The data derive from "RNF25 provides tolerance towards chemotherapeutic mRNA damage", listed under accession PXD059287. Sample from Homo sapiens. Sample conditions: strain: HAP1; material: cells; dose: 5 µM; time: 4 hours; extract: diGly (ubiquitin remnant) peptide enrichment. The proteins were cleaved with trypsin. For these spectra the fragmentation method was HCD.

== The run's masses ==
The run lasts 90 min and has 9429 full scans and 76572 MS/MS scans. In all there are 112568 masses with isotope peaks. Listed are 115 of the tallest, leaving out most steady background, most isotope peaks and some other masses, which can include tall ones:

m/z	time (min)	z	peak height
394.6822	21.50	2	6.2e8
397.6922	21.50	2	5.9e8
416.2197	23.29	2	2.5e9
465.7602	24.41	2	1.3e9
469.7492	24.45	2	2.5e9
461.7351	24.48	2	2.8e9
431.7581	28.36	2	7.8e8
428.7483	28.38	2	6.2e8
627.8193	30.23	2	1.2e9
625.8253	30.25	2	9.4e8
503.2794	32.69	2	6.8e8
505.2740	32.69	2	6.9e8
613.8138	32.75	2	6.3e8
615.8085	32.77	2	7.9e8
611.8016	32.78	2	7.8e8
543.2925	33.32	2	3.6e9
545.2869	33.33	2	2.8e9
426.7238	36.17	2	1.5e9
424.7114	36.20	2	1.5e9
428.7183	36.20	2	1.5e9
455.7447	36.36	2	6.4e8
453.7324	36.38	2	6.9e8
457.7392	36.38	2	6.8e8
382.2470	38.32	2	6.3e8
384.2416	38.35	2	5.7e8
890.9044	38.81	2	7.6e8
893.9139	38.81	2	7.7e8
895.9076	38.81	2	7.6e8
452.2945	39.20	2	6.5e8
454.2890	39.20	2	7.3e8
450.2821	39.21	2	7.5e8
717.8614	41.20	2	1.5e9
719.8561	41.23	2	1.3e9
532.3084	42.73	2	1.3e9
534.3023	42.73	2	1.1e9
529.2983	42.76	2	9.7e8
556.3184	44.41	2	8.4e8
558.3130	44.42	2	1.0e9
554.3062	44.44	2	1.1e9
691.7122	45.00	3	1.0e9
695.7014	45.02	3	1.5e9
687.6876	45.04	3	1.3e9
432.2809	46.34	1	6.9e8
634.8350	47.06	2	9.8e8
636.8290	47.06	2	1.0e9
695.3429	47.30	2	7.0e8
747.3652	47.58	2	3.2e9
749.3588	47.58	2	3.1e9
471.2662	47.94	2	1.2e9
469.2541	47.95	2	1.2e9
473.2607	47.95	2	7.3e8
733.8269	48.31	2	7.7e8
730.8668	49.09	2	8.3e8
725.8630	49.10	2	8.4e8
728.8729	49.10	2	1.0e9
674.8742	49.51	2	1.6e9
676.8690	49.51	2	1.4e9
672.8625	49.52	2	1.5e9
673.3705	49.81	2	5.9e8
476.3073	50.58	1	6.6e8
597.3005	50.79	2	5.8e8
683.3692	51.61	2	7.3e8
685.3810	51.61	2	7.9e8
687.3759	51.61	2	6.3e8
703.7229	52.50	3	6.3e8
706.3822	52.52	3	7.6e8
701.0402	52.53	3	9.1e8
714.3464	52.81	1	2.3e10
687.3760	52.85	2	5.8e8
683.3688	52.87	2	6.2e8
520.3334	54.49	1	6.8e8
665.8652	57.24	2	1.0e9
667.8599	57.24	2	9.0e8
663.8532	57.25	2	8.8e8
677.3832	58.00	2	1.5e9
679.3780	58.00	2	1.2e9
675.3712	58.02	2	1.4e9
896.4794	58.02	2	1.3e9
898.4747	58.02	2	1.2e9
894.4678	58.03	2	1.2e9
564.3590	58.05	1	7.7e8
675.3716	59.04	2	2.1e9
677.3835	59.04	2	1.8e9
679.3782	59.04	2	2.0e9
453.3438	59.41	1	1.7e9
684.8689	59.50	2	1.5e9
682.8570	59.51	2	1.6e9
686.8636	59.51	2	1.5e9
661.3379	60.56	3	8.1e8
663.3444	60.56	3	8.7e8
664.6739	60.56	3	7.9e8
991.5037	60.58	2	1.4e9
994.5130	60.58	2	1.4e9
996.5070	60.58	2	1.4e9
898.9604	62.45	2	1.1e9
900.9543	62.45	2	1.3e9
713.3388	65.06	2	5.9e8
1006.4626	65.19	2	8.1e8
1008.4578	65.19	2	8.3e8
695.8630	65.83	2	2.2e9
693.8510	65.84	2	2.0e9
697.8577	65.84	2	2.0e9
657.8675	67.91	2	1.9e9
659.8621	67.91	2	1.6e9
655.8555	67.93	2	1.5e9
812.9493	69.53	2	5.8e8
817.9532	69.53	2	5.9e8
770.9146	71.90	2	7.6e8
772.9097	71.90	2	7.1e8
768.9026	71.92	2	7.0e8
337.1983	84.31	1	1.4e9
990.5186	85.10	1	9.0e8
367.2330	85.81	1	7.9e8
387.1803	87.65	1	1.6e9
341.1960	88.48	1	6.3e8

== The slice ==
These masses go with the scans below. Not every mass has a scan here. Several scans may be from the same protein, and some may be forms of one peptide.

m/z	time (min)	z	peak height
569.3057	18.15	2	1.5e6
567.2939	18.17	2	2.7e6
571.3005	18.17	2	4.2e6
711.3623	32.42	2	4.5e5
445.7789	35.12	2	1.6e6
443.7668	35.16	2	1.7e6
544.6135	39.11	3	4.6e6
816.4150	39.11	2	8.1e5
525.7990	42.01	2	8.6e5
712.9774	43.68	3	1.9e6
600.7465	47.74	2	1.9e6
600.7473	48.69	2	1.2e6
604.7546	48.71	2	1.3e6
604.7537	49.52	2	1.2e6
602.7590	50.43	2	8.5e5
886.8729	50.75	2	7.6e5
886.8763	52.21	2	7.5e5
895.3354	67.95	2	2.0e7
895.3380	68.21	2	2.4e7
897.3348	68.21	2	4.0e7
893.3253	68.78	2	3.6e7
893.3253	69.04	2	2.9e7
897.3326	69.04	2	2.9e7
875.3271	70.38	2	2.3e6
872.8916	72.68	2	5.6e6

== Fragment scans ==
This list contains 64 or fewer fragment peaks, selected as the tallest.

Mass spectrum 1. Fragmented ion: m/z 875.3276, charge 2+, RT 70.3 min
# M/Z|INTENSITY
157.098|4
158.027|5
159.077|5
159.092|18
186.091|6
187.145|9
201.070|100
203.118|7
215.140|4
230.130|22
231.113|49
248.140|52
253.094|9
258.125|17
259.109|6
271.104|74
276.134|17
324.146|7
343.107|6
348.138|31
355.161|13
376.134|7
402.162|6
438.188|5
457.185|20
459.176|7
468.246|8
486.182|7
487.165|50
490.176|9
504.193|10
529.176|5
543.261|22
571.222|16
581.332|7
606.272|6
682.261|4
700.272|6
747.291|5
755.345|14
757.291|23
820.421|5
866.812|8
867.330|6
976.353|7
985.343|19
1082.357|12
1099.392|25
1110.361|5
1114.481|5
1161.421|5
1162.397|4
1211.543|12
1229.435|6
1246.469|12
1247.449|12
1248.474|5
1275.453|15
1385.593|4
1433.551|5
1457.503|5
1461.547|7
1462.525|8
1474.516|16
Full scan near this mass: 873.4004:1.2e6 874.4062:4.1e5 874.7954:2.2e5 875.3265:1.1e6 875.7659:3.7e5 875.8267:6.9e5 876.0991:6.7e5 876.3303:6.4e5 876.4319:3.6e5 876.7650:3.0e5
Peak labels: 271.104 (y2+), 457.185 (y3+), 571.222 (y4+), 700.272 (y5+), 757.291 (y6+), 985.343 (y7+), 1099.392 (y8+), 1246.469 (y9+), 1474.516 (y10+), 276.134 (b2+), 504.193 (b3+), 253.094 (y2-H2O+), 682.261 (y5-H2O+), 1082.357 (y8-NH3+), 1229.435 (y9-NH3+), 1457.503 (y10-NH3+), 258.125 (b2-H2O+), 259.109 (b2-NH3+), 486.182 (b3-H2O+), 487.165 (b3-NH3+), 747.291 (b5-H2O+), 1161.421 (b8-H2O+), 1162.397 (b8-NH3+), 1275.453 (b9-H2O+), 1461.547 (b10-H2O+), 1462.525 (b10-NH3+), 248.140 (a2+), 866.812 (precursor-NH3++), 324.146 (internal WH), 343.107 (internal NC[+125.0477]), 348.138 (internal FC[+125.0477]-CO), 376.134 (internal FC[+125.0477]), 438.188 (internal NWH), 490.176 (internal C[+125.0477]FN), 159.092 (imm. W)
Potential peptides:
- QFC[+125.0477]FNC[+125.0477]GENWHD (confidence 0.90)
Protein: E3 ubiquitin-protein ligase ARIH1 (ARIH1, Q9Y4X5)

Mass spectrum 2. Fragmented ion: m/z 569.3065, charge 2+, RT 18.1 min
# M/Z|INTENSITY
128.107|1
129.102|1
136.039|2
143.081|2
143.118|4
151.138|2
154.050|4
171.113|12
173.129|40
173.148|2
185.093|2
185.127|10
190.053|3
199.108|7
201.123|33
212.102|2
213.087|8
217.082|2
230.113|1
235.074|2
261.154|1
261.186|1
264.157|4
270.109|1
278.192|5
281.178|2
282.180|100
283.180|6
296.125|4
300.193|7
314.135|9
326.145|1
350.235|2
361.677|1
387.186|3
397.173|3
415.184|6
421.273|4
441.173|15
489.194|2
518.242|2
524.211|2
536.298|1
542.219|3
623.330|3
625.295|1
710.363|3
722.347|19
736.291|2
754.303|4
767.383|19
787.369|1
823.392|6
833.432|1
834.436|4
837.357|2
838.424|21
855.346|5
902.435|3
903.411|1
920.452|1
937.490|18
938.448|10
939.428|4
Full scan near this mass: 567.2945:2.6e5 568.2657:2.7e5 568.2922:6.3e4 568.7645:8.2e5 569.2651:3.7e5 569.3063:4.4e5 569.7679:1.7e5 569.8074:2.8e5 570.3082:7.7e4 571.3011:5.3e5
Peak labels: 151.138 (y1+), 350.235 (y3+), 421.273 (y4+), 536.298 (y5+), 623.330 (y6+), 710.363 (y7+), 767.383 (y8+), 838.424 (y9+), 937.490 (y10+), 201.123 (b2+), 300.193 (b3+), 261.186 (y2-H2O+), 282.180 (b3-H2O+), 173.129 (a2+), 143.081 (internal AA), 143.118 (internal VA-CO), 171.113 (internal VA)
Potential peptides:
- TVVAGSSDAAQK(+4) (confidence 0.99)
Protein: Putative hydrolase DDAH2 (DDAH2, O95865)

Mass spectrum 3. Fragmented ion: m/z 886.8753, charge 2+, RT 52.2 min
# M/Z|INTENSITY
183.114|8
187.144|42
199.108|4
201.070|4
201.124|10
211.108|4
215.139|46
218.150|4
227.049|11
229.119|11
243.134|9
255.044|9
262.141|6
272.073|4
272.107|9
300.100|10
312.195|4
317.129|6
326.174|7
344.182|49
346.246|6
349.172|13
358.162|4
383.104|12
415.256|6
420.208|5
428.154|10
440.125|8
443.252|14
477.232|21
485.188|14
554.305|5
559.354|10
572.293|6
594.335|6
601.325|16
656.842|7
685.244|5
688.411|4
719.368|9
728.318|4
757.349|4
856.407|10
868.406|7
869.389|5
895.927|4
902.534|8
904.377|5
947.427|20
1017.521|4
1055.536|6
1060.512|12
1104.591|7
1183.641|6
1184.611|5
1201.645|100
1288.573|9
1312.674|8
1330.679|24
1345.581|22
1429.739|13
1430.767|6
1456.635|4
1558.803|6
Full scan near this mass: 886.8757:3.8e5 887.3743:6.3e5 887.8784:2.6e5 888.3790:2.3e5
Peak labels: 262.141 (y2+), 349.172 (y3+), 420.208 (y4+), 477.232 (y5+), 719.368 (y6+), 947.427 (y7+), 1060.512 (y8+), 1288.573 (y9+), 1345.581 (y10+), 300.100 (b2+), 428.154 (b3+), 485.188 (b4+), 1456.635 (y11-NH3+), 728.318 (y11-H2O++), 201.070 (a1+), 272.107 (a2+)
Potential peptides:
- C[+125.0477]AQGC[+125.0477]IC[+125.0477]K[+114.0429]GASDK (confidence 0.90)
Protein: Metallothionein-2 (MT2A, P02795)

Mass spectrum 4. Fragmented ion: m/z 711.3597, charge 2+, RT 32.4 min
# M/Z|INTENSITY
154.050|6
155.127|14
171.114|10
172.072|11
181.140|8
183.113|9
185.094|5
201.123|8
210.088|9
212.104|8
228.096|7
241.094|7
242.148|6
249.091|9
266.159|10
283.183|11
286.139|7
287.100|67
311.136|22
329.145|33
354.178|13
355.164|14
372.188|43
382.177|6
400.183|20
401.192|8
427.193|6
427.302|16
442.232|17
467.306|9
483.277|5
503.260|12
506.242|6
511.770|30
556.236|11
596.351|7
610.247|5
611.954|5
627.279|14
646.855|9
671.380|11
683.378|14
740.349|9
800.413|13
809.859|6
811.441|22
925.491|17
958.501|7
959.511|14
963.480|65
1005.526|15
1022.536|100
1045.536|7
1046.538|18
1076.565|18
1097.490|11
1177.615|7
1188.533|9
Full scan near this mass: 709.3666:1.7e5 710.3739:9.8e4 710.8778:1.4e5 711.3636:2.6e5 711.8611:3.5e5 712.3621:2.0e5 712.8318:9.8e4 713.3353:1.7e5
Peak labels: 155.127 (y1+), 283.183 (y2+), 467.306 (y4+), 596.351 (y5+), 811.441 (y7+), 925.491 (y8+), 1022.536 (y9+), 511.770 (y9++), 172.072 (b3+), 287.100 (b4+), 400.183 (b5+), 266.159 (y2-NH3+), 503.260 (y9-NH3++), 382.177 (b5-H2O+), 372.188 (a5+), 286.139 (internal GDL), 311.136 (internal QEA-H2O), 329.145 (internal QEA), 427.193 (internal PNSQ), 442.232 (internal QEAL), 556.236 (internal PNSQE)
Potential peptides:
- GGGDLPNSQEALQK(+8) (confidence 0.99)
Protein: Putative hydrolase DDAH2 (DDAH2, O95865)

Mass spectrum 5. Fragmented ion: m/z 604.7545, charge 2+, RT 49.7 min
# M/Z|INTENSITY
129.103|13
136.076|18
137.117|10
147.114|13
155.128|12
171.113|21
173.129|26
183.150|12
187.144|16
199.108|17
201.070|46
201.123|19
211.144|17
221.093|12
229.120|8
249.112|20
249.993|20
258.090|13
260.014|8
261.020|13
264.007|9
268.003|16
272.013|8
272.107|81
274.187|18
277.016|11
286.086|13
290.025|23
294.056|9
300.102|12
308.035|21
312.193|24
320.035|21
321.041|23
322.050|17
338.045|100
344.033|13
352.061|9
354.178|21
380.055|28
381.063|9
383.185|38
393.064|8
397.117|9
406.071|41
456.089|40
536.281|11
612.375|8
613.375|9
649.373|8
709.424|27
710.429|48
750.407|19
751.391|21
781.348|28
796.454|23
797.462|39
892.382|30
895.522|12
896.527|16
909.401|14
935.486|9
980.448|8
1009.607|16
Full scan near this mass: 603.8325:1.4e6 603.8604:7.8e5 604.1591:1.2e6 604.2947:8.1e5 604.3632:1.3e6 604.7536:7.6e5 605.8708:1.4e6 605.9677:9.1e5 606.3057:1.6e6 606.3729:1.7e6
Against scan 3, the neutral mass is about 564.24 Da lighter. Recurring here: that scan's b2+. Moved by the same mass: scan 3's y6+ to 155.128 (y1+ here), y7+ to 383.185 (y2+ here), y10+ to 781.348 (y5+ here).
Peak labels: 155.128 (y1+), 383.185 (y2+), 781.348 (y5+), 909.401 (y6+), 980.448 (y7+), 300.102 (b2+), 137.117 (y1-H2O+), 892.382 (y6-NH3+), 201.070 (a1+), 272.107 (a2+)
Potential peptides:
- C[+125.0477]AQGC[+125.0477]IC[+125.0477]K[+8.0142] (confidence 0.80)
Protein: Metallothionein-2 (MT2A, P02795) (or a close relative), if the peptide is right

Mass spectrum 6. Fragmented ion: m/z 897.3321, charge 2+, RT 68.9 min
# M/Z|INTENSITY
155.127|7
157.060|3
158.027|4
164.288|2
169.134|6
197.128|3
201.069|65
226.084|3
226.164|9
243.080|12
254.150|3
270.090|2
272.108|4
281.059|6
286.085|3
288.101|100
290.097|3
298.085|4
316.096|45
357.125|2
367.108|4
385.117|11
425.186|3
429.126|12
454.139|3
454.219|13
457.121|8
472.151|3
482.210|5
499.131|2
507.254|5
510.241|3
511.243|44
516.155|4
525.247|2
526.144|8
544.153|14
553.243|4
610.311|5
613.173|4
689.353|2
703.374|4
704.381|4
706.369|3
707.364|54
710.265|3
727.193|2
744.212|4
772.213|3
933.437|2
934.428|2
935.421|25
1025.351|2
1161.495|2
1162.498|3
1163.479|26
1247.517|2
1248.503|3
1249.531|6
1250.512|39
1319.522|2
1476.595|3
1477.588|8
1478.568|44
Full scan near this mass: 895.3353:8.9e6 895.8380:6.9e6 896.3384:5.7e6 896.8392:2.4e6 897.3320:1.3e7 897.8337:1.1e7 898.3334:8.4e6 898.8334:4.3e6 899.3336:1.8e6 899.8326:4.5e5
Peak labels: 155.127 (y1+), 226.164 (y2+), 454.219 (y3+), 511.243 (y4+), 610.311 (y5+), 707.364 (y6+), 935.421 (y7+), 1163.479 (y8+), 1250.512 (y9+), 1478.568 (y10+), 316.096 (b2+), 544.153 (b3+), 298.085 (b2-H2O+), 526.144 (b3-H2O+), 613.173 (b4-H2O+), 288.101 (a2+), 516.155 (a3+), 169.134 (internal PV-CO), 197.128 (internal PV), 254.150 (internal PVG), 286.085 (internal GC[+125.0477]), 357.125 (internal GC[+125.0477]A), 425.186 (internal C[+125.0477]PV), 429.126 (internal C[+125.0477]C[+125.0477]-CO), 457.121 (internal C[+125.0477]C[+125.0477]), 482.210 (internal C[+125.0477]PVG), 553.243 (internal PVGC[+125.0477]A), 772.213 (internal C[+125.0477]C[+125.0477]SC[+125.0477])
Potential peptides:
- SC[+125.0477]C[+125.0477]SC[+125.0477]C[+125.0477]PVGC[+125.0477]AK[+8.0142] (confidence 0.90)
Protein: Metallothionein-2 (MT2A, P02795) (or a close relative)

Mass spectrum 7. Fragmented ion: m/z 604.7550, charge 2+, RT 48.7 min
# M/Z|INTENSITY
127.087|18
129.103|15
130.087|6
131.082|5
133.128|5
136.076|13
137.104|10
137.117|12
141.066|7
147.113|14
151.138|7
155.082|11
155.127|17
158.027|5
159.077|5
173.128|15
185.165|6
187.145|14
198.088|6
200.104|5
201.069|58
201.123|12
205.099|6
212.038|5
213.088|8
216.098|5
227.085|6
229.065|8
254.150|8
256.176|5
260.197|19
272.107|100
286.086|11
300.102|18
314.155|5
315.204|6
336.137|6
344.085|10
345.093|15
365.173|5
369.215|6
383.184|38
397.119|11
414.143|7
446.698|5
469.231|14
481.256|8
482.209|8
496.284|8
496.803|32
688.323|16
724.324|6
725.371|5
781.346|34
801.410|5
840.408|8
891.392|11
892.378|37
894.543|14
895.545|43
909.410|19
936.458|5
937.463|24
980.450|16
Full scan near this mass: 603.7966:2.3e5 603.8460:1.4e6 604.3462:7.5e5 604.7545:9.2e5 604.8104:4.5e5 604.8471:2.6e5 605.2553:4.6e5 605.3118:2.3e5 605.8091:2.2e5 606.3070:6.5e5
Relative to scan 3, this peptide measures about 564.24 Da lighter. The peaks in common include that scan's b2+. Shifted by that mass: that scan's y6+ to 155.127 (y1+ here), y7+ to 383.184 (y2+ here), y9+ to 724.324 (y4+ here), y10+ to 781.346 (y5+ here).
Peak labels: 155.127 (y1+), 383.184 (y2+), 724.324 (y4+), 781.346 (y5+), 909.410 (y6+), 980.450 (y7+), 300.102 (b2+), 137.117 (y1-H2O+), 365.173 (y2-H2O+), 892.378 (y6-NH3+), 446.698 (y6-NH3++), 482.209 (y7-NH3++), 201.069 (a1+), 272.107 (a2+), 414.143 (internal QGC[+125.0477])
Potential peptides:
- C[+125.0477]AQGC[+125.0477]IC[+125.0477]K[+8.0142] (confidence 0.90)
Protein: Metallothionein-2 (MT2A, P02795) (or a close relative)

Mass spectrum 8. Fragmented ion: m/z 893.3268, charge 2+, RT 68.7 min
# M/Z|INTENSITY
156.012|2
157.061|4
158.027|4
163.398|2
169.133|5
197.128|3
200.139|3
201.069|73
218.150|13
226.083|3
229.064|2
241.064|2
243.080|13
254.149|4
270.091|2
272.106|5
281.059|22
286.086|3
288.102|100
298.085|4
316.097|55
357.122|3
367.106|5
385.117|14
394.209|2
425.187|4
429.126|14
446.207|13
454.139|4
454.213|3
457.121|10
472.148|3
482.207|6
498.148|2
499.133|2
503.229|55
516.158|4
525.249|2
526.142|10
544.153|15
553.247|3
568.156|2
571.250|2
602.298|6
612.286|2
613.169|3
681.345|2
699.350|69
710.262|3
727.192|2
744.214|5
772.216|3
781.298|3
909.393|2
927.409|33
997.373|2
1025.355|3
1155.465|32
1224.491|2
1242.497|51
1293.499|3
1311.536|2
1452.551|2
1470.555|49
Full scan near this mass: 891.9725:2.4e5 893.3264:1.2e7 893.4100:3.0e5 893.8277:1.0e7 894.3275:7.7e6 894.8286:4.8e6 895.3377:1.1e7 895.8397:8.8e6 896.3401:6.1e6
Compared with scan 6, the neutral mass is about 8.01 Da lighter. Shared peaks include that scan's b2+ and b3+. Shifted by that mass: scan 6's y2+ to 218.150, y3+ to 446.207, y4+ to 503.229, y5+ to 602.298, y6+ to 699.350.
Peak labels: 218.150 (y2+), 446.207 (y3+), 503.229 (y4+), 602.298 (y5+), 699.350 (y6+), 927.409 (y7+), 1155.465 (y8+), 1242.497 (y9+), 1470.555 (y10+), 316.097 (b2+), 544.153 (b3+), 200.139 (y2-H2O+), 1224.491 (y9-H2O+), 1452.551 (y10-H2O+), 298.085 (b2-H2O+), 526.142 (b3-H2O+), 613.169 (b4-H2O+), 288.102 (a2+), 516.158 (a3+), 169.133 (internal PV-CO), 197.128 (internal PV), 254.149 (internal PVG), 286.086 (internal GC[+125.0477]), 357.122 (internal GC[+125.0477]A), 425.187 (internal C[+125.0477]PV), 429.126 (internal C[+125.0477]C[+125.0477]-CO), 457.121 (internal C[+125.0477]C[+125.0477]), 482.207 (internal C[+125.0477]PVG), 553.247 (internal PVGC[+125.0477]A), 772.216 (internal C[+125.0477]C[+125.0477]SC[+125.0477])
Potential peptides:
- SC[+125.0477]C[+125.0477]SC[+125.0477]C[+125.0477]PVGC[+125.0477]AK (confidence 0.90)
Protein: Metallothionein-2 (MT2A, P02795) (or a close relative)

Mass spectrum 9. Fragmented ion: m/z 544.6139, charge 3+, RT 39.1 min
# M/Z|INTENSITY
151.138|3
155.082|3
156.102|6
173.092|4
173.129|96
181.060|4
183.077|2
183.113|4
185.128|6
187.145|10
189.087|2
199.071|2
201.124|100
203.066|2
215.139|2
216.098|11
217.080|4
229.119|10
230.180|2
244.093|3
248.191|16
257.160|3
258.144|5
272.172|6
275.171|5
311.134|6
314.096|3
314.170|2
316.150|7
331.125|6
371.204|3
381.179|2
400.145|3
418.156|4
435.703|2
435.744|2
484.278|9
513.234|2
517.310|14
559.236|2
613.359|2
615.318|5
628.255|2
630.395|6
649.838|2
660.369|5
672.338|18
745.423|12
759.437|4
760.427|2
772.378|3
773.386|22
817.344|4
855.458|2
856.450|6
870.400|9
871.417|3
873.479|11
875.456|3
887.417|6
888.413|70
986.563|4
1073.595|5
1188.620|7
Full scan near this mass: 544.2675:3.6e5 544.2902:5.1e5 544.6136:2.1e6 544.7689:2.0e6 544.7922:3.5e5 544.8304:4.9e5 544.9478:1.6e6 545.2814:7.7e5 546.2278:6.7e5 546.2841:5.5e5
Peak labels: 275.171 (y2+), 517.310 (y3+), 630.395 (y4+), 745.423 (y5+), 873.479 (y6+), 986.563 (y7+), 1073.595 (y8+), 1188.620 (y9+), 229.119 (b2+), 316.150 (b3+), 559.236 (b5+), 887.417 (b8+), 257.160 (y2-H2O+), 258.144 (y2-NH3+), 856.450 (y6-NH3+), 649.838 (y10-H2O++), 628.255 (b6-H2O+), 201.124 (a2+), 331.125 (internal SQD), 418.156 (internal SQDS)
Potential peptides:
- DISQDSLQDIK(gg)QK (confidence 0.99)
Protein: E3 ubiquitin-protein ligase ARIH1 (ARIH1, Q9Y4X5)

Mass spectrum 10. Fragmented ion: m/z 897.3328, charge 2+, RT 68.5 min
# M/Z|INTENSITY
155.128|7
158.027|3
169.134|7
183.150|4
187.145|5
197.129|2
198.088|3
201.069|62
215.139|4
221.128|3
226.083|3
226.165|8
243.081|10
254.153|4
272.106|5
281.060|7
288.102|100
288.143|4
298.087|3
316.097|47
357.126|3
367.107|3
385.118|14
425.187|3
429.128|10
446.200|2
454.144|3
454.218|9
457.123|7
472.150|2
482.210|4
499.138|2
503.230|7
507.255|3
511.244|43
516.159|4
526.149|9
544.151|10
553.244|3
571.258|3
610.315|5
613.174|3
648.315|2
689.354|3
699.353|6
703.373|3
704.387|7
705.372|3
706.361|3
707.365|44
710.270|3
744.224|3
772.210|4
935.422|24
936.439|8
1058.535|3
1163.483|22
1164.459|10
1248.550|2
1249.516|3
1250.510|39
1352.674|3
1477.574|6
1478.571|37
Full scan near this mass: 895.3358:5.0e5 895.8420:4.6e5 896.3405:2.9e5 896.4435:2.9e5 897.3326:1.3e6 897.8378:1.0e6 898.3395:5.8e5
Same precursor as scan 6 and at about the same time. The peaks in common include scan 6's y3+, y4+, y5+, y6+, y7+, y8+, y9+ and y10+.
Peak labels: 155.128 (y1+), 226.165 (y2+), 454.218 (y3+), 511.244 (y4+), 610.315 (y5+), 707.365 (y6+), 935.422 (y7+), 1163.483 (y8+), 1250.510 (y9+), 1478.571 (y10+), 316.097 (b2+), 544.151 (b3+), 298.087 (b2-H2O+), 526.149 (b3-H2O+), 613.174 (b4-H2O+), 288.102 (a2+), 516.159 (a3+), 169.134 (internal PV-CO), 197.129 (internal PV), 254.153 (internal PVG), 357.126 (internal GC[+125.0477]A), 425.187 (internal C[+125.0477]PV), 429.128 (internal C[+125.0477]C[+125.0477]-CO), 457.123 (internal C[+125.0477]C[+125.0477]), 482.210 (internal C[+125.0477]PVG), 553.244 (internal PVGC[+125.0477]A), 772.210 (internal C[+125.0477]C[+125.0477]SC[+125.0477])
Potential peptides:
- SC[+125.0477]C[+125.0477]SC[+125.0477]C[+125.0477]PVGC[+125.0477]AK[+8.0142] (confidence 0.90)
Protein: Metallothionein-2 (MT2A, P02795) (or a close relative)

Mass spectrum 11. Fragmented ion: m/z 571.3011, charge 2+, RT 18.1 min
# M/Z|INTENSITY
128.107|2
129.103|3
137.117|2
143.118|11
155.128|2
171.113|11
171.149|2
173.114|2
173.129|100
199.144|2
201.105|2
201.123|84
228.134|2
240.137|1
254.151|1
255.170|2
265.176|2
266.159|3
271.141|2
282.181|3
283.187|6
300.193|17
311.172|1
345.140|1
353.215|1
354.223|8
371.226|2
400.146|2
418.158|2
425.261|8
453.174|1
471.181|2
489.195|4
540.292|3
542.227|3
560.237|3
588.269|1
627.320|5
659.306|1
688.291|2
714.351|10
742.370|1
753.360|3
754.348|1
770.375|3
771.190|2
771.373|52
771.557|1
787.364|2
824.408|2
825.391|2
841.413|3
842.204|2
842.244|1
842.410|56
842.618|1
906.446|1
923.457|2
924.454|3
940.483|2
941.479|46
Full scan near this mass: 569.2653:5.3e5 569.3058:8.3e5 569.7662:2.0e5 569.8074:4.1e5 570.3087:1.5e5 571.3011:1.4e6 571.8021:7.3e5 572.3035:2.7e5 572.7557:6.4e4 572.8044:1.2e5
Compared with scan 2, the neutral mass is about 3.99 Da heavier. The peaks in common include scan 2's b2+ and b3+. Shifted by that mass: that scan's y1+ to 155.128, y3+ to 354.223, y4+ to 425.261, y5+ to 540.292, y6+ to 627.320.
Peak labels: 155.128 (y1+), 283.187 (y2+), 354.223 (y3+), 425.261 (y4+), 540.292 (y5+), 627.320 (y6+), 714.351 (y7+), 771.373 (y8+), 842.410 (y9+), 941.479 (y10+), 201.123 (b2+), 300.193 (b3+), 371.226 (b4+), 137.117 (y1-H2O+), 265.176 (y2-H2O+), 266.159 (y2-NH3+), 753.360 (y8-H2O+), 754.348 (y8-NH3+), 824.408 (y9-H2O+), 825.391 (y9-NH3+), 924.454 (y10-NH3+), 282.181 (b3-H2O+), 353.215 (b4-H2O+), 770.375 (b9-H2O+), 841.413 (b10-H2O+), 173.129 (a2+), 143.118 (internal VA-CO), 171.113 (internal VA), 171.149 (internal VV-CO), 199.144 (internal VV), 228.134 (internal VAG), 271.141 (internal AAQ), 345.140 (internal SDAA)
Potential peptides:
- TVVAGSSDAAQK(+8) (confidence 0.99)
Protein: Putative hydrolase DDAH2 (DDAH2, O95865)

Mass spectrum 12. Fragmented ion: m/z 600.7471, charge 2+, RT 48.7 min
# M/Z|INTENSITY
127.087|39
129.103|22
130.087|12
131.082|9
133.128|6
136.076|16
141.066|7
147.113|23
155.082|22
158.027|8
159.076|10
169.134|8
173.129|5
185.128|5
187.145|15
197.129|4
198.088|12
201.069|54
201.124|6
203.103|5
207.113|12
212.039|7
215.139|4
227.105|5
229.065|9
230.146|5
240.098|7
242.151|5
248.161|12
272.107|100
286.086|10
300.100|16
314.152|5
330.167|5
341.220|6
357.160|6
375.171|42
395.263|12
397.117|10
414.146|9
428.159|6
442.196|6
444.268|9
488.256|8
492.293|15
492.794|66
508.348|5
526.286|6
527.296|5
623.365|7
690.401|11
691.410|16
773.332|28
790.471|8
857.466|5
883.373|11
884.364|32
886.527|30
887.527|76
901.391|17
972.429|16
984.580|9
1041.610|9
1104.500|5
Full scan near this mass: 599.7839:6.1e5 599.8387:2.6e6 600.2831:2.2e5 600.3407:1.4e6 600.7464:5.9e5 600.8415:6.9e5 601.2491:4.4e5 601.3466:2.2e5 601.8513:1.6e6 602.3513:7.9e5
Relative to scan 7, this peptide measures about 8.02 Da lighter. Recurring here: that scan's b2+. Shifted by that mass: scan 7's y1+ to 147.113, y2+ to 375.171, y5+ to 773.332, y6+ to 901.391, y7+ to 972.429.
Peak labels: 147.113 (y1+), 375.171 (y2+), 488.256 (y3+), 773.332 (y5+), 901.391 (y6+), 972.429 (y7+), 300.100 (b2+), 428.159 (b3+), 129.103 (y1-H2O+), 130.087 (y1-NH3+), 357.160 (y2-H2O+), 884.364 (y6-NH3+), 201.069 (a1+), 272.107 (a2+), 414.146 (internal QGC[+125.0477])
Potential peptides:
- C[+125.0477]AQGC[+125.0477]IC[+125.0477]K (confidence 0.90)
Protein: Metallothionein-2 (MT2A, P02795) (or a close relative)

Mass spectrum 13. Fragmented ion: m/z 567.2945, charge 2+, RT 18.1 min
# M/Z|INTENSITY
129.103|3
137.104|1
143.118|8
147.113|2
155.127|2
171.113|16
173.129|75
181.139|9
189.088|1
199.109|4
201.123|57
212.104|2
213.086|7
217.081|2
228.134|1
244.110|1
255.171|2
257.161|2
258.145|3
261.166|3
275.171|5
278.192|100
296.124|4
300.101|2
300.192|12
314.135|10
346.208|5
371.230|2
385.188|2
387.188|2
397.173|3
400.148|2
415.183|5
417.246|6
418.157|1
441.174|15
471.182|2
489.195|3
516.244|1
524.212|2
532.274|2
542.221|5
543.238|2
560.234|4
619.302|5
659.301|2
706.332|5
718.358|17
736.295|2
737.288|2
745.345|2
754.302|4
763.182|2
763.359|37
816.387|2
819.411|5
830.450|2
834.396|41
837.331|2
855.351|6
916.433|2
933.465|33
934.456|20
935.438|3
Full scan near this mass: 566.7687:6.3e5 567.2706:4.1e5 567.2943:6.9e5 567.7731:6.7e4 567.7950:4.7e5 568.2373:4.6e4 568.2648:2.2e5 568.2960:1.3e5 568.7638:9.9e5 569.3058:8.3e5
Compared with scan 2, the neutral mass is about 4.02 Da lighter. Recurring here: that scan's b2+ and b3+. Moved by the same mass: scan 2's y1+ to 147.113, y3+ to 346.208, y4+ to 417.246, y5+ to 532.274, y6+ to 619.302.
Peak labels: 147.113 (y1+), 275.171 (y2+), 346.208 (y3+), 417.246 (y4+), 532.274 (y5+), 619.302 (y6+), 706.332 (y7+), 763.359 (y8+), 834.396 (y9+), 933.465 (y10+), 201.123 (b2+), 300.192 (b3+), 371.230 (b4+), 129.103 (y1-H2O+), 257.161 (y2-H2O+), 258.145 (y2-NH3+), 745.345 (y8-H2O+), 816.387 (y9-H2O+), 916.433 (y10-NH3+), 173.129 (a2+), 143.118 (internal VA-CO), 171.113 (internal VA), 228.134 (internal VAG)
Potential peptides:
- TVVAGSSDAAQK (confidence 0.99)
Protein: Putative hydrolase DDAH2 (DDAH2, O95865)

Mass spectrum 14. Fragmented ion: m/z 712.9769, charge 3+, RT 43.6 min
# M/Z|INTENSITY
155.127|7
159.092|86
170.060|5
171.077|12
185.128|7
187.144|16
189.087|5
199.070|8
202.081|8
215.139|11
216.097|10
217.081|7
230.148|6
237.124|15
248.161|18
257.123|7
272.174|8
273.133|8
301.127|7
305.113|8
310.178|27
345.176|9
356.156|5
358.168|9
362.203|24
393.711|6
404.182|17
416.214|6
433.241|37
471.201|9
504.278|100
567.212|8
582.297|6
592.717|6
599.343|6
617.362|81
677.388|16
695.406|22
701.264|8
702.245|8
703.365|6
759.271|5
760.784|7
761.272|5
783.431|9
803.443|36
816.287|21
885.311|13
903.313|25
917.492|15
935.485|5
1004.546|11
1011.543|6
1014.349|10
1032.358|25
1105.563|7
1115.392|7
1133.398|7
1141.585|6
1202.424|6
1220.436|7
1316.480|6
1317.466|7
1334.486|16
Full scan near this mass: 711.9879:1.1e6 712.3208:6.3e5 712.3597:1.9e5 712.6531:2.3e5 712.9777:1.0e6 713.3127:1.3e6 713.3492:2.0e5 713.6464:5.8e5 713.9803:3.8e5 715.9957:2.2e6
Peak labels: 248.161 (y2+), 362.203 (y3+), 433.241 (y4+), 504.278 (y5+), 617.362 (y6+), 803.443 (y7+), 917.492 (y8+), 1105.563 (y10+), 471.201 (b2+), 701.264 (b4+), 816.287 (b5+), 903.313 (b6+), 1032.358 (b7+), 1133.398 (b8+), 567.212 (b8++), 1220.436 (b9+), 1334.486 (b10+), 760.784 (b11++), 230.148 (y2-H2O+), 345.176 (y3-NH3+), 416.214 (y4-NH3+), 393.711 (y7-NH3++), 885.311 (b6-H2O+), 1014.349 (b7-H2O+), 1115.392 (b8-H2O+), 1202.424 (b9-H2O+), 1316.480 (b10-H2O+), 1317.466 (b10-NH3+), 171.077 (internal TS-H2O), 185.128 (internal IA), 189.087 (internal TS), 199.070 (internal SE-H2O), 202.081 (internal SN), 216.097 (internal NT), 217.081 (internal SE), 257.123 (internal AAN), 273.133 (internal NW-CO), 301.127 (internal NW), 159.092 (imm. W)
Potential peptides:
- K[+114.0429]C[+125.0477]DDDSETSNWIAANTK (confidence 0.90)
Protein: E3 ubiquitin-protein ligase ARIH1 (ARIH1, Q9Y4X5)

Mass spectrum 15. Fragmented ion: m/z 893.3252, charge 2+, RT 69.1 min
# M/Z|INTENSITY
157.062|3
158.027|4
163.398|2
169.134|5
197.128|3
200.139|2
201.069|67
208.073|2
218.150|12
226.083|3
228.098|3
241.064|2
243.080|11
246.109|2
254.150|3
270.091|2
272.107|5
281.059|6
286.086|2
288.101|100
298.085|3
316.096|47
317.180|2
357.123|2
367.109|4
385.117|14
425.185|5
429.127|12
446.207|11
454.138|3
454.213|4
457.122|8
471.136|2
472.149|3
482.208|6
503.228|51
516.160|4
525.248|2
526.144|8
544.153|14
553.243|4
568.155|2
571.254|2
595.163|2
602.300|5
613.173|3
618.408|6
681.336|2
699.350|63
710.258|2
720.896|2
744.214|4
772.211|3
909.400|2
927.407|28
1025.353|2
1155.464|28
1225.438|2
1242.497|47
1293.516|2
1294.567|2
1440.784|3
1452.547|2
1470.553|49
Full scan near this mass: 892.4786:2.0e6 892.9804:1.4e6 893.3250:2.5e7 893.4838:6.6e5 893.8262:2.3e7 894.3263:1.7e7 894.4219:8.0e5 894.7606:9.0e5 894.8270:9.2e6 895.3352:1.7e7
Same precursor as scan 8 and at about the same time. Shared peaks include that scan's y3+, y4+, y5+, y6+, y7+, y8+, y9+ and y10+.
Peak labels: 218.150 (y2+), 446.207 (y3+), 503.228 (y4+), 602.300 (y5+), 699.350 (y6+), 927.407 (y7+), 1155.464 (y8+), 1242.497 (y9+), 1470.553 (y10+), 316.096 (b2+), 544.153 (b3+), 200.139 (y2-H2O+), 1452.547 (y10-H2O+), 298.085 (b2-H2O+), 526.144 (b3-H2O+), 613.173 (b4-H2O+), 288.101 (a2+), 516.160 (a3+), 169.134 (internal PV-CO), 197.128 (internal PV), 254.150 (internal PVG), 286.086 (internal GC[+125.0477]), 357.123 (internal GC[+125.0477]A), 425.185 (internal C[+125.0477]PV), 429.127 (internal C[+125.0477]C[+125.0477]-CO), 457.122 (internal C[+125.0477]C[+125.0477]), 482.208 (internal C[+125.0477]PVG), 553.243 (internal PVGC[+125.0477]A), 772.211 (internal C[+125.0477]C[+125.0477]SC[+125.0477])
Potential peptides:
- SC[+125.0477]C[+125.0477]SC[+125.0477]C[+125.0477]PVGC[+125.0477]AK (confidence 0.90)
Protein: Metallothionein-2 (MT2A, P02795) (or a close relative)

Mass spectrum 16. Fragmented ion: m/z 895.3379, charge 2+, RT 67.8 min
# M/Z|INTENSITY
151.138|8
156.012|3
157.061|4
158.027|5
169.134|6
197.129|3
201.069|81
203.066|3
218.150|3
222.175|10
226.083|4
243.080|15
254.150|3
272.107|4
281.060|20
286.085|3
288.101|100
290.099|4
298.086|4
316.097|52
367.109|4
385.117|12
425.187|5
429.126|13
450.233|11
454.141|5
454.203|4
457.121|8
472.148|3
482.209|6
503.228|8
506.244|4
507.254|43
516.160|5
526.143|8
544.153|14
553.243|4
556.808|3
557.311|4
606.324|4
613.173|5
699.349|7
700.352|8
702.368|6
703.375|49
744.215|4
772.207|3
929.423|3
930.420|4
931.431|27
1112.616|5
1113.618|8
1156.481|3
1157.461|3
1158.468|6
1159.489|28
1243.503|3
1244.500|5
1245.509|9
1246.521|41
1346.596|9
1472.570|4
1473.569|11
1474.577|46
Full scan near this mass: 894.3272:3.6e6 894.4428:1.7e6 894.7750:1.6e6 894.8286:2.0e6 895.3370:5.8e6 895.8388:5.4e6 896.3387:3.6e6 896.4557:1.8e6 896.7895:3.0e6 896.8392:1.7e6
Relative to scan 8, this peptide measures about 4.02 Da heavier. Shared peaks include that scan's b2+ and b3+. Moved by the same mass: that scan's y2+ to 222.175, y3+ to 450.233, y4+ to 507.254, y5+ to 606.324, y6+ to 703.375.
Peak labels: 151.138 (y1+), 222.175 (y2+), 450.233 (y3+), 507.254 (y4+), 606.324 (y5+), 703.375 (y6+), 931.431 (y7+), 1159.489 (y8+), 1246.521 (y9+), 1474.577 (y10+), 316.097 (b2+), 544.153 (b3+), 298.086 (b2-H2O+), 526.143 (b3-H2O+), 613.173 (b4-H2O+), 288.101 (a2+), 516.160 (a3+), 169.134 (internal PV-CO), 197.129 (internal PV), 254.150 (internal PVG), 286.085 (internal GC[+125.0477]), 425.187 (internal C[+125.0477]PV), 429.126 (internal C[+125.0477]C[+125.0477]-CO), 457.121 (internal C[+125.0477]C[+125.0477]), 482.209 (internal C[+125.0477]PVG), 553.243 (internal PVGC[+125.0477]A), 772.207 (internal C[+125.0477]C[+125.0477]SC[+125.0477])
Potential peptides:
- SC[+125.0477]C[+125.0477]SC[+125.0477]C[+125.0477]PVGC[+125.0477]AK[+4.0251] (confidence 0.90)
Protein: Metallothionein-2 (MT2A, P02795) (or a close relative)

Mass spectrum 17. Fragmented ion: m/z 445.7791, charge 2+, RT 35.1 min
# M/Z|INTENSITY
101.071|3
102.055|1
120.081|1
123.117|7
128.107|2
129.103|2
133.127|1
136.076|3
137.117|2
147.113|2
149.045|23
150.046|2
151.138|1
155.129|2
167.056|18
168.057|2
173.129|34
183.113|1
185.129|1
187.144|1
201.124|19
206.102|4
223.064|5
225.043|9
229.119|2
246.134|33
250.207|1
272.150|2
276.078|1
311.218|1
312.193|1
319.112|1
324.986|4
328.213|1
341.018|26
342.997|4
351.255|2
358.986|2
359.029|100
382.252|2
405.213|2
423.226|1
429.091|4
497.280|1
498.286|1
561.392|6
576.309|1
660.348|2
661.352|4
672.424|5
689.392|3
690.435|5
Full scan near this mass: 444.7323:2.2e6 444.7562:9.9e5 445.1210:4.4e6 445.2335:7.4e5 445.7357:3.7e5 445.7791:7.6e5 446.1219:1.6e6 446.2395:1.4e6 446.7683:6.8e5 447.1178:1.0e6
Peak labels: 151.138 (y1+), 250.207 (y2+), 351.255 (y3+), 561.392 (y5+), 690.435 (y6+), 201.124 (b2+), 133.127 (y1-H2O+), 672.424 (y6-H2O+), 183.113 (b2-H2O+), 173.129 (a2+), 312.193 (internal PLT), 102.055 (imm. E)
Potential peptides:
- TVEPLTVK(+4) (confidence 0.85)
Protein: BEN domain-containing protein 7 (BEND7, Q8N7W2)

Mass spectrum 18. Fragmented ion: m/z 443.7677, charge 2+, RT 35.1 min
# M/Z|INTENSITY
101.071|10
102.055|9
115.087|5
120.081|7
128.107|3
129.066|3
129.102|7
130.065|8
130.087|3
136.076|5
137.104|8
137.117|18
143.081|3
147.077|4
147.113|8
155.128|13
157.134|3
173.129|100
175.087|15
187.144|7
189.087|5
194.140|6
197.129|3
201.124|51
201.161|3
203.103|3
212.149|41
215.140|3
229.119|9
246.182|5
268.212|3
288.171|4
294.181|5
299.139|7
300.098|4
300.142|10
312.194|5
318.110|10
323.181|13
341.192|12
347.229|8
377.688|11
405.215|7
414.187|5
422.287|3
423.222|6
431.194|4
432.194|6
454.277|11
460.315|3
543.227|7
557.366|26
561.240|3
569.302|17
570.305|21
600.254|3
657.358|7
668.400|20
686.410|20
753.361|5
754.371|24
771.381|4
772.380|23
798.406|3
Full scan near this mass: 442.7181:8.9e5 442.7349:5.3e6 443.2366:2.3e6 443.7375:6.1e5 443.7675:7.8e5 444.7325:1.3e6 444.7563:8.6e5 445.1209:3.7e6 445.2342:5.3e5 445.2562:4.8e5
Relative to scan 17, this peptide measures about 4.02 Da lighter. Recurring here: that scan's b2+. Shifted by that mass: scan 17's y1+ to 147.113, y2+ to 246.182, y3+ to 347.229, y5+ to 557.366, y6+ to 686.410.
Peak labels: 147.113 (y1+), 246.182 (y2+), 347.229 (y3+), 460.315 (y4+), 557.366 (y5+), 686.410 (y6+), 201.124 (b2+), 129.102 (y1-H2O+), 130.087 (y1-NH3+), 668.400 (y6-H2O+), 173.129 (a2+), 294.181 (internal PLT-H2O), 312.194 (internal PLT), 102.055 (imm. E)
Potential peptides:
- TVEPLTVK (confidence 0.99)
Protein: BEN domain-containing protein 7 (BEND7, Q8N7W2)

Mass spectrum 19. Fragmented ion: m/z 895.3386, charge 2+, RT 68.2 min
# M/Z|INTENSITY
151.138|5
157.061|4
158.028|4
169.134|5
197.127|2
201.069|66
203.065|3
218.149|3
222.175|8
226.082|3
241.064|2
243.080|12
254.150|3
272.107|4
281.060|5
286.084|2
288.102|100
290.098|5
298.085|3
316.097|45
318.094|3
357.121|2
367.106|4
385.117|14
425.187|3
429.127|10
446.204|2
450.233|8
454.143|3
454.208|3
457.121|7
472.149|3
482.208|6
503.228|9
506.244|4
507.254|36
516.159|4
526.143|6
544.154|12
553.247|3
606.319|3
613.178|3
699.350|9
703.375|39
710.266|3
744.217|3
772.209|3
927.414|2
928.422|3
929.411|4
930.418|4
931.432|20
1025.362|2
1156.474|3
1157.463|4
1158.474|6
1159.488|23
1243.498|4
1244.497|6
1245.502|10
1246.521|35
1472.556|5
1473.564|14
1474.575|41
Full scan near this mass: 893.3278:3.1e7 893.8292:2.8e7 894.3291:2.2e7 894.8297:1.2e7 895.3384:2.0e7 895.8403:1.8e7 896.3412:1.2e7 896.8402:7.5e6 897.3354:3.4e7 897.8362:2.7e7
Same precursor as scan 16 and at about the same time. The peaks in common include that scan's y3+, y4+, y5+, y6+, y7+, y8+, y9+ and y10+.
Peak labels: 151.138 (y1+), 222.175 (y2+), 450.233 (y3+), 507.254 (y4+), 606.319 (y5+), 703.375 (y6+), 931.432 (y7+), 1159.488 (y8+), 1246.521 (y9+), 1474.575 (y10+), 316.097 (b2+), 544.154 (b3+), 298.085 (b2-H2O+), 526.143 (b3-H2O+), 613.178 (b4-H2O+), 288.102 (a2+), 516.159 (a3+), 169.134 (internal PV-CO), 197.127 (internal PV), 254.150 (internal PVG), 286.084 (internal GC[+125.0477]), 357.121 (internal GC[+125.0477]A), 425.187 (internal C[+125.0477]PV), 429.127 (internal C[+125.0477]C[+125.0477]-CO), 457.121 (internal C[+125.0477]C[+125.0477]), 482.208 (internal C[+125.0477]PVG), 553.247 (internal PVGC[+125.0477]A), 772.209 (internal C[+125.0477]C[+125.0477]SC[+125.0477])
Potential peptides:
- SC[+125.0477]C[+125.0477]SC[+125.0477]C[+125.0477]PVGC[+125.0477]AK[+4.0251] (confidence 0.90)
Protein: Metallothionein-2 (MT2A, P02795) (or a close relative)

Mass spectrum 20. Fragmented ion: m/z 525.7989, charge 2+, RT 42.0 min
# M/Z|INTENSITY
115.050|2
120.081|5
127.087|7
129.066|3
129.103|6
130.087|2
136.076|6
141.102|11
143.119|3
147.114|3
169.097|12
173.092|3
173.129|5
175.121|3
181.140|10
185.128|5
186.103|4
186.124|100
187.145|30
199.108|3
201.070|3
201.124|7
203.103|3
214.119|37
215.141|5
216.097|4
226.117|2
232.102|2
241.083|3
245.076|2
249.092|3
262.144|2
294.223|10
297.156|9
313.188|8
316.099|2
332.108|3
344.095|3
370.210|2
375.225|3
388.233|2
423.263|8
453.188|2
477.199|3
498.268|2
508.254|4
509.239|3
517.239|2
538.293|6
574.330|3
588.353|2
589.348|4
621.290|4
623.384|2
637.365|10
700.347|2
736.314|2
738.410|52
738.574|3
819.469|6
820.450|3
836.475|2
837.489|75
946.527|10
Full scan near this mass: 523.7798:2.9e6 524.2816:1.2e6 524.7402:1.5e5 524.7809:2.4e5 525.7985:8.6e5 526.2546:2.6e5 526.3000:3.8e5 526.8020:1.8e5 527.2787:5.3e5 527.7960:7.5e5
Peak labels: 181.140 (y1+), 294.223 (y2+), 423.263 (y3+), 538.293 (y4+), 637.365 (y5+), 738.410 (y6+), 214.119 (b2+), 313.188 (b3+), 819.469 (y7-H2O+), 820.450 (y7-NH3+), 186.124 (a2+), 173.129 (internal VT-CO), 201.124 (internal VT), 245.076 (internal DE)
Potential peptides:
- NVVTVDELR(+6) (confidence 0.99)
Protein: Haloacid dehalogenase-like hydrolase domain-containing 5 (HDHD5, Q9BXW7)

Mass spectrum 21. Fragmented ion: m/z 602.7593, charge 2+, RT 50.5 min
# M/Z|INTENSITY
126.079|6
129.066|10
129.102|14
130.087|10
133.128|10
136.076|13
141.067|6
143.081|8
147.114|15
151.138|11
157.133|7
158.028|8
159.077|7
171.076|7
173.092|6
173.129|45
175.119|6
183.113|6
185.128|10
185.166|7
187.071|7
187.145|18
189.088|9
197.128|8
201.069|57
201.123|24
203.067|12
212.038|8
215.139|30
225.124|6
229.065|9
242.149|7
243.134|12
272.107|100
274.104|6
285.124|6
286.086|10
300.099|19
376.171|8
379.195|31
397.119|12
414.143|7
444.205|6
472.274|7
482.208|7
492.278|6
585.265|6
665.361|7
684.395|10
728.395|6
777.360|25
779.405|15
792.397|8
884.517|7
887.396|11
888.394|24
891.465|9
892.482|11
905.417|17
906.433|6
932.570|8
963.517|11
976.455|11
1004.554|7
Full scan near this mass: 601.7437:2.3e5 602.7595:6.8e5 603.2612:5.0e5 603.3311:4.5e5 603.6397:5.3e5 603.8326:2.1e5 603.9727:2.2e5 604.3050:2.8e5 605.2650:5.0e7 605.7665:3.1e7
Compared with scan 12, the neutral mass is about 4.02 Da heavier. The peaks in common include scan 12's b2+. Moved by the same mass: that scan's y1+ to 151.138, y2+ to 379.195, y3+ to 492.278, y5+ to 777.360, y6+ to 905.417.
Peak labels: 151.138 (y1+), 379.195 (y2+), 492.278 (y3+), 777.360 (y5+), 905.417 (y6+), 976.455 (y7+), 300.099 (b2+), 133.128 (y1-H2O+), 888.394 (y6-NH3+), 201.069 (a1+), 272.107 (a2+), 414.143 (internal QGC[+125.0477])
Potential peptides:
- C[+125.0477]AQGC[+125.0477]IC[+125.0477]K[+4.0251] (confidence 0.90)
Protein: Metallothionein-2 (MT2A, P02795) (or a close relative)

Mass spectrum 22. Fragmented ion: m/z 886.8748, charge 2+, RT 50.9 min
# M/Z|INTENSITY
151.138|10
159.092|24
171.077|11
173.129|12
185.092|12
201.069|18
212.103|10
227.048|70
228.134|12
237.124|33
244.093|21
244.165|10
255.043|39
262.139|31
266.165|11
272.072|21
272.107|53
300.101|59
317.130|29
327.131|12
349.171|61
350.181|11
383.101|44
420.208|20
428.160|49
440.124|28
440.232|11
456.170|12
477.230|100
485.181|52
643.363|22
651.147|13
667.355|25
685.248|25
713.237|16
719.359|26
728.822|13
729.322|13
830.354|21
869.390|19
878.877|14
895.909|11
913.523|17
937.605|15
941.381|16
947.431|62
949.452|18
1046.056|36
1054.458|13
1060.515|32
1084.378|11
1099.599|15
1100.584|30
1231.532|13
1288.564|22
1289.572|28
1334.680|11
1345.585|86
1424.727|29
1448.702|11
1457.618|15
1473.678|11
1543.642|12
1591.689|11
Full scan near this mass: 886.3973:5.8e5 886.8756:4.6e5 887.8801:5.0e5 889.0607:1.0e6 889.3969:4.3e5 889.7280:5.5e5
The same precursor as scan 3. Recurring here: scan 3's y2+, y3+, y4+, y5+, y7+, y8+, y9+ and y10+.
Peak labels: 262.139 (y2+), 349.171 (y3+), 420.208 (y4+), 477.230 (y5+), 947.431 (y7+), 1060.515 (y8+), 1288.564 (y9+), 1345.585 (y10+), 300.101 (b2+), 428.160 (b3+), 485.181 (b4+), 713.237 (b5+), 201.069 (a1+), 272.107 (a2+), 1289.572 (y9+ isotope)
Potential peptides:
- C[+125.0477]AQGC[+125.0477]IC[+125.0477]K[+114.0429]GASDK (confidence 0.90)
Protein: Metallothionein-2 (MT2A, P02795)

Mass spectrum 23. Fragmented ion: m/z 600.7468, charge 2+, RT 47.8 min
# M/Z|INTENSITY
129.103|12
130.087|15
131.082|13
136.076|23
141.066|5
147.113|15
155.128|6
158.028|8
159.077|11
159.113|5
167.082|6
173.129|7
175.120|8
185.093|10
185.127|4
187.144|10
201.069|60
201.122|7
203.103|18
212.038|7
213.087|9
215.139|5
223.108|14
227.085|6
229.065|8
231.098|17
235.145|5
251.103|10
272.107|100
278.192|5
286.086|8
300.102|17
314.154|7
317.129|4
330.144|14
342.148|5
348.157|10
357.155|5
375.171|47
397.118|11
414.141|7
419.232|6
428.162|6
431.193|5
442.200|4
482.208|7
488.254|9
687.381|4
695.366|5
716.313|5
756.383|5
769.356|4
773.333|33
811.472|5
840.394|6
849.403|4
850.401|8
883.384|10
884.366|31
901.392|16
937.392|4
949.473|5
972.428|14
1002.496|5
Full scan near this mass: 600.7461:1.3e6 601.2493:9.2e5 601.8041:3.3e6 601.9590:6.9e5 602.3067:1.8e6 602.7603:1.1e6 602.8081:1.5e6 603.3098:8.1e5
The same precursor as scan 12. The peaks in common include scan 12's b2+, b3+, y1+, y2+, y3+, y5+, y6+ and y7+.
Peak labels: 147.113 (y1+), 375.171 (y2+), 488.254 (y3+), 716.313 (y4+), 773.333 (y5+), 901.392 (y6+), 972.428 (y7+), 300.102 (b2+), 428.162 (b3+), 129.103 (y1-H2O+), 130.087 (y1-NH3+), 884.366 (y6-NH3+), 201.069 (a1+), 272.107 (a2+), 286.086 (internal GC[+125.0477]), 314.154 (internal C[+125.0477]I-CO), 342.148 (internal C[+125.0477]I), 414.141 (internal QGC[+125.0477])
Potential peptides:
- C[+125.0477]AQGC[+125.0477]IC[+125.0477]K (confidence 0.90)
Protein: Metallothionein-2 (MT2A, P02795) (or a close relative)

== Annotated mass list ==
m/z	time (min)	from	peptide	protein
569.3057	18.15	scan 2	TVVAGSSDAAQK(+4)	DDAH2
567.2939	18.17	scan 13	TVVAGSSDAAQK	DDAH2
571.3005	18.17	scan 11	TVVAGSSDAAQK(+8)	DDAH2
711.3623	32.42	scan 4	GGGDLPNSQEALQK(+8)	DDAH2
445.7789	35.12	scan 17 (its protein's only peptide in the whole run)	TVEPLTVK(+4)	BEND7 (rests on one peptide)
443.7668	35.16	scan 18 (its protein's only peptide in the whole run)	TVEPLTVK	BEND7 (rests on one peptide)
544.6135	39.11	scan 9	DISQDSLQDIK(gg)QK	ARIH1
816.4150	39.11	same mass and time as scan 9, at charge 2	DISQDSLQDIK(gg)QK	ARIH1
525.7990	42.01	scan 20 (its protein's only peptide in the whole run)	NVVTVDELR(+6)	HDHD5 (rests on one peptide)
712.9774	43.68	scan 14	K[+114.0429]C[+125.0477]DDDSETSNWIAANTK	ARIH1
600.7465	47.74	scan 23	C[+125.0477]AQGC[+125.0477]IC[+125.0477]K	MT2A (or a close relative)
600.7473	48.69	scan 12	C[+125.0477]AQGC[+125.0477]IC[+125.0477]K	MT2A (or a close relative)
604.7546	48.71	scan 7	C[+125.0477]AQGC[+125.0477]IC[+125.0477]K[+8.0142]	MT2A (or a close relative)
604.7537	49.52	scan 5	C[+125.0477]AQGC[+125.0477]IC[+125.0477]K[+8.0142] (uncertain)	MT2A (or a close relative), if the peptide is right
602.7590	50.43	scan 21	C[+125.0477]AQGC[+125.0477]IC[+125.0477]K[+4.0251]	MT2A (or a close relative)
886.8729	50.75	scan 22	C[+125.0477]AQGC[+125.0477]IC[+125.0477]K[+114.0429]GASDK	MT2A
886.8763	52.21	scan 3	C[+125.0477]AQGC[+125.0477]IC[+125.0477]K[+114.0429]GASDK	MT2A
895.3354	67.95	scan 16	SC[+125.0477]C[+125.0477]SC[+125.0477]C[+125.0477]PVGC[+125.0477]AK[+4.0251]	MT2A (or a close relative)
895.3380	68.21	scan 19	SC[+125.0477]C[+125.0477]SC[+125.0477]C[+125.0477]PVGC[+125.0477]AK[+4.0251]	MT2A (or a close relative)
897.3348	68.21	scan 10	SC[+125.0477]C[+125.0477]SC[+125.0477]C[+125.0477]PVGC[+125.0477]AK[+8.0142]	MT2A (or a close relative)
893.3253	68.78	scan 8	SC[+125.0477]C[+125.0477]SC[+125.0477]C[+125.0477]PVGC[+125.0477]AK	MT2A (or a close relative)
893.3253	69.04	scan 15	SC[+125.0477]C[+125.0477]SC[+125.0477]C[+125.0477]PVGC[+125.0477]AK	MT2A (or a close relative)
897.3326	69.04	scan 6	SC[+125.0477]C[+125.0477]SC[+125.0477]C[+125.0477]PVGC[+125.0477]AK[+8.0142]	MT2A (or a close relative)
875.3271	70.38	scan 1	QFC[+125.0477]FNC[+125.0477]GENWHD	ARIH1
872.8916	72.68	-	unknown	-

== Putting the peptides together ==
- Scans 1, 9 and 14: 3 peptides of E3 ubiquitin-protein ligase ARIH1 (ARIH1, Q9Y4X5). These scans cover residues 302-313, 326-342 and 512-524 of its 557 residues.
- Scans 2, 4, 11 and 13: 2 peptides of Putative hydrolase DDAH2 (DDAH2, O95865). These scans cover residues 183-194 and 238-251 of its 285 residues.
- Scans 3, 6, 7, 8, 10, 12, 15, 16, 19, 21, 22 and 23: 3 peptides of Metallothionein-2 (MT2A, P02795). These scans cover residues 32-56 of its 61 residues. 2 of the peptides could also come from a close relative. Scan 5 may belong here too.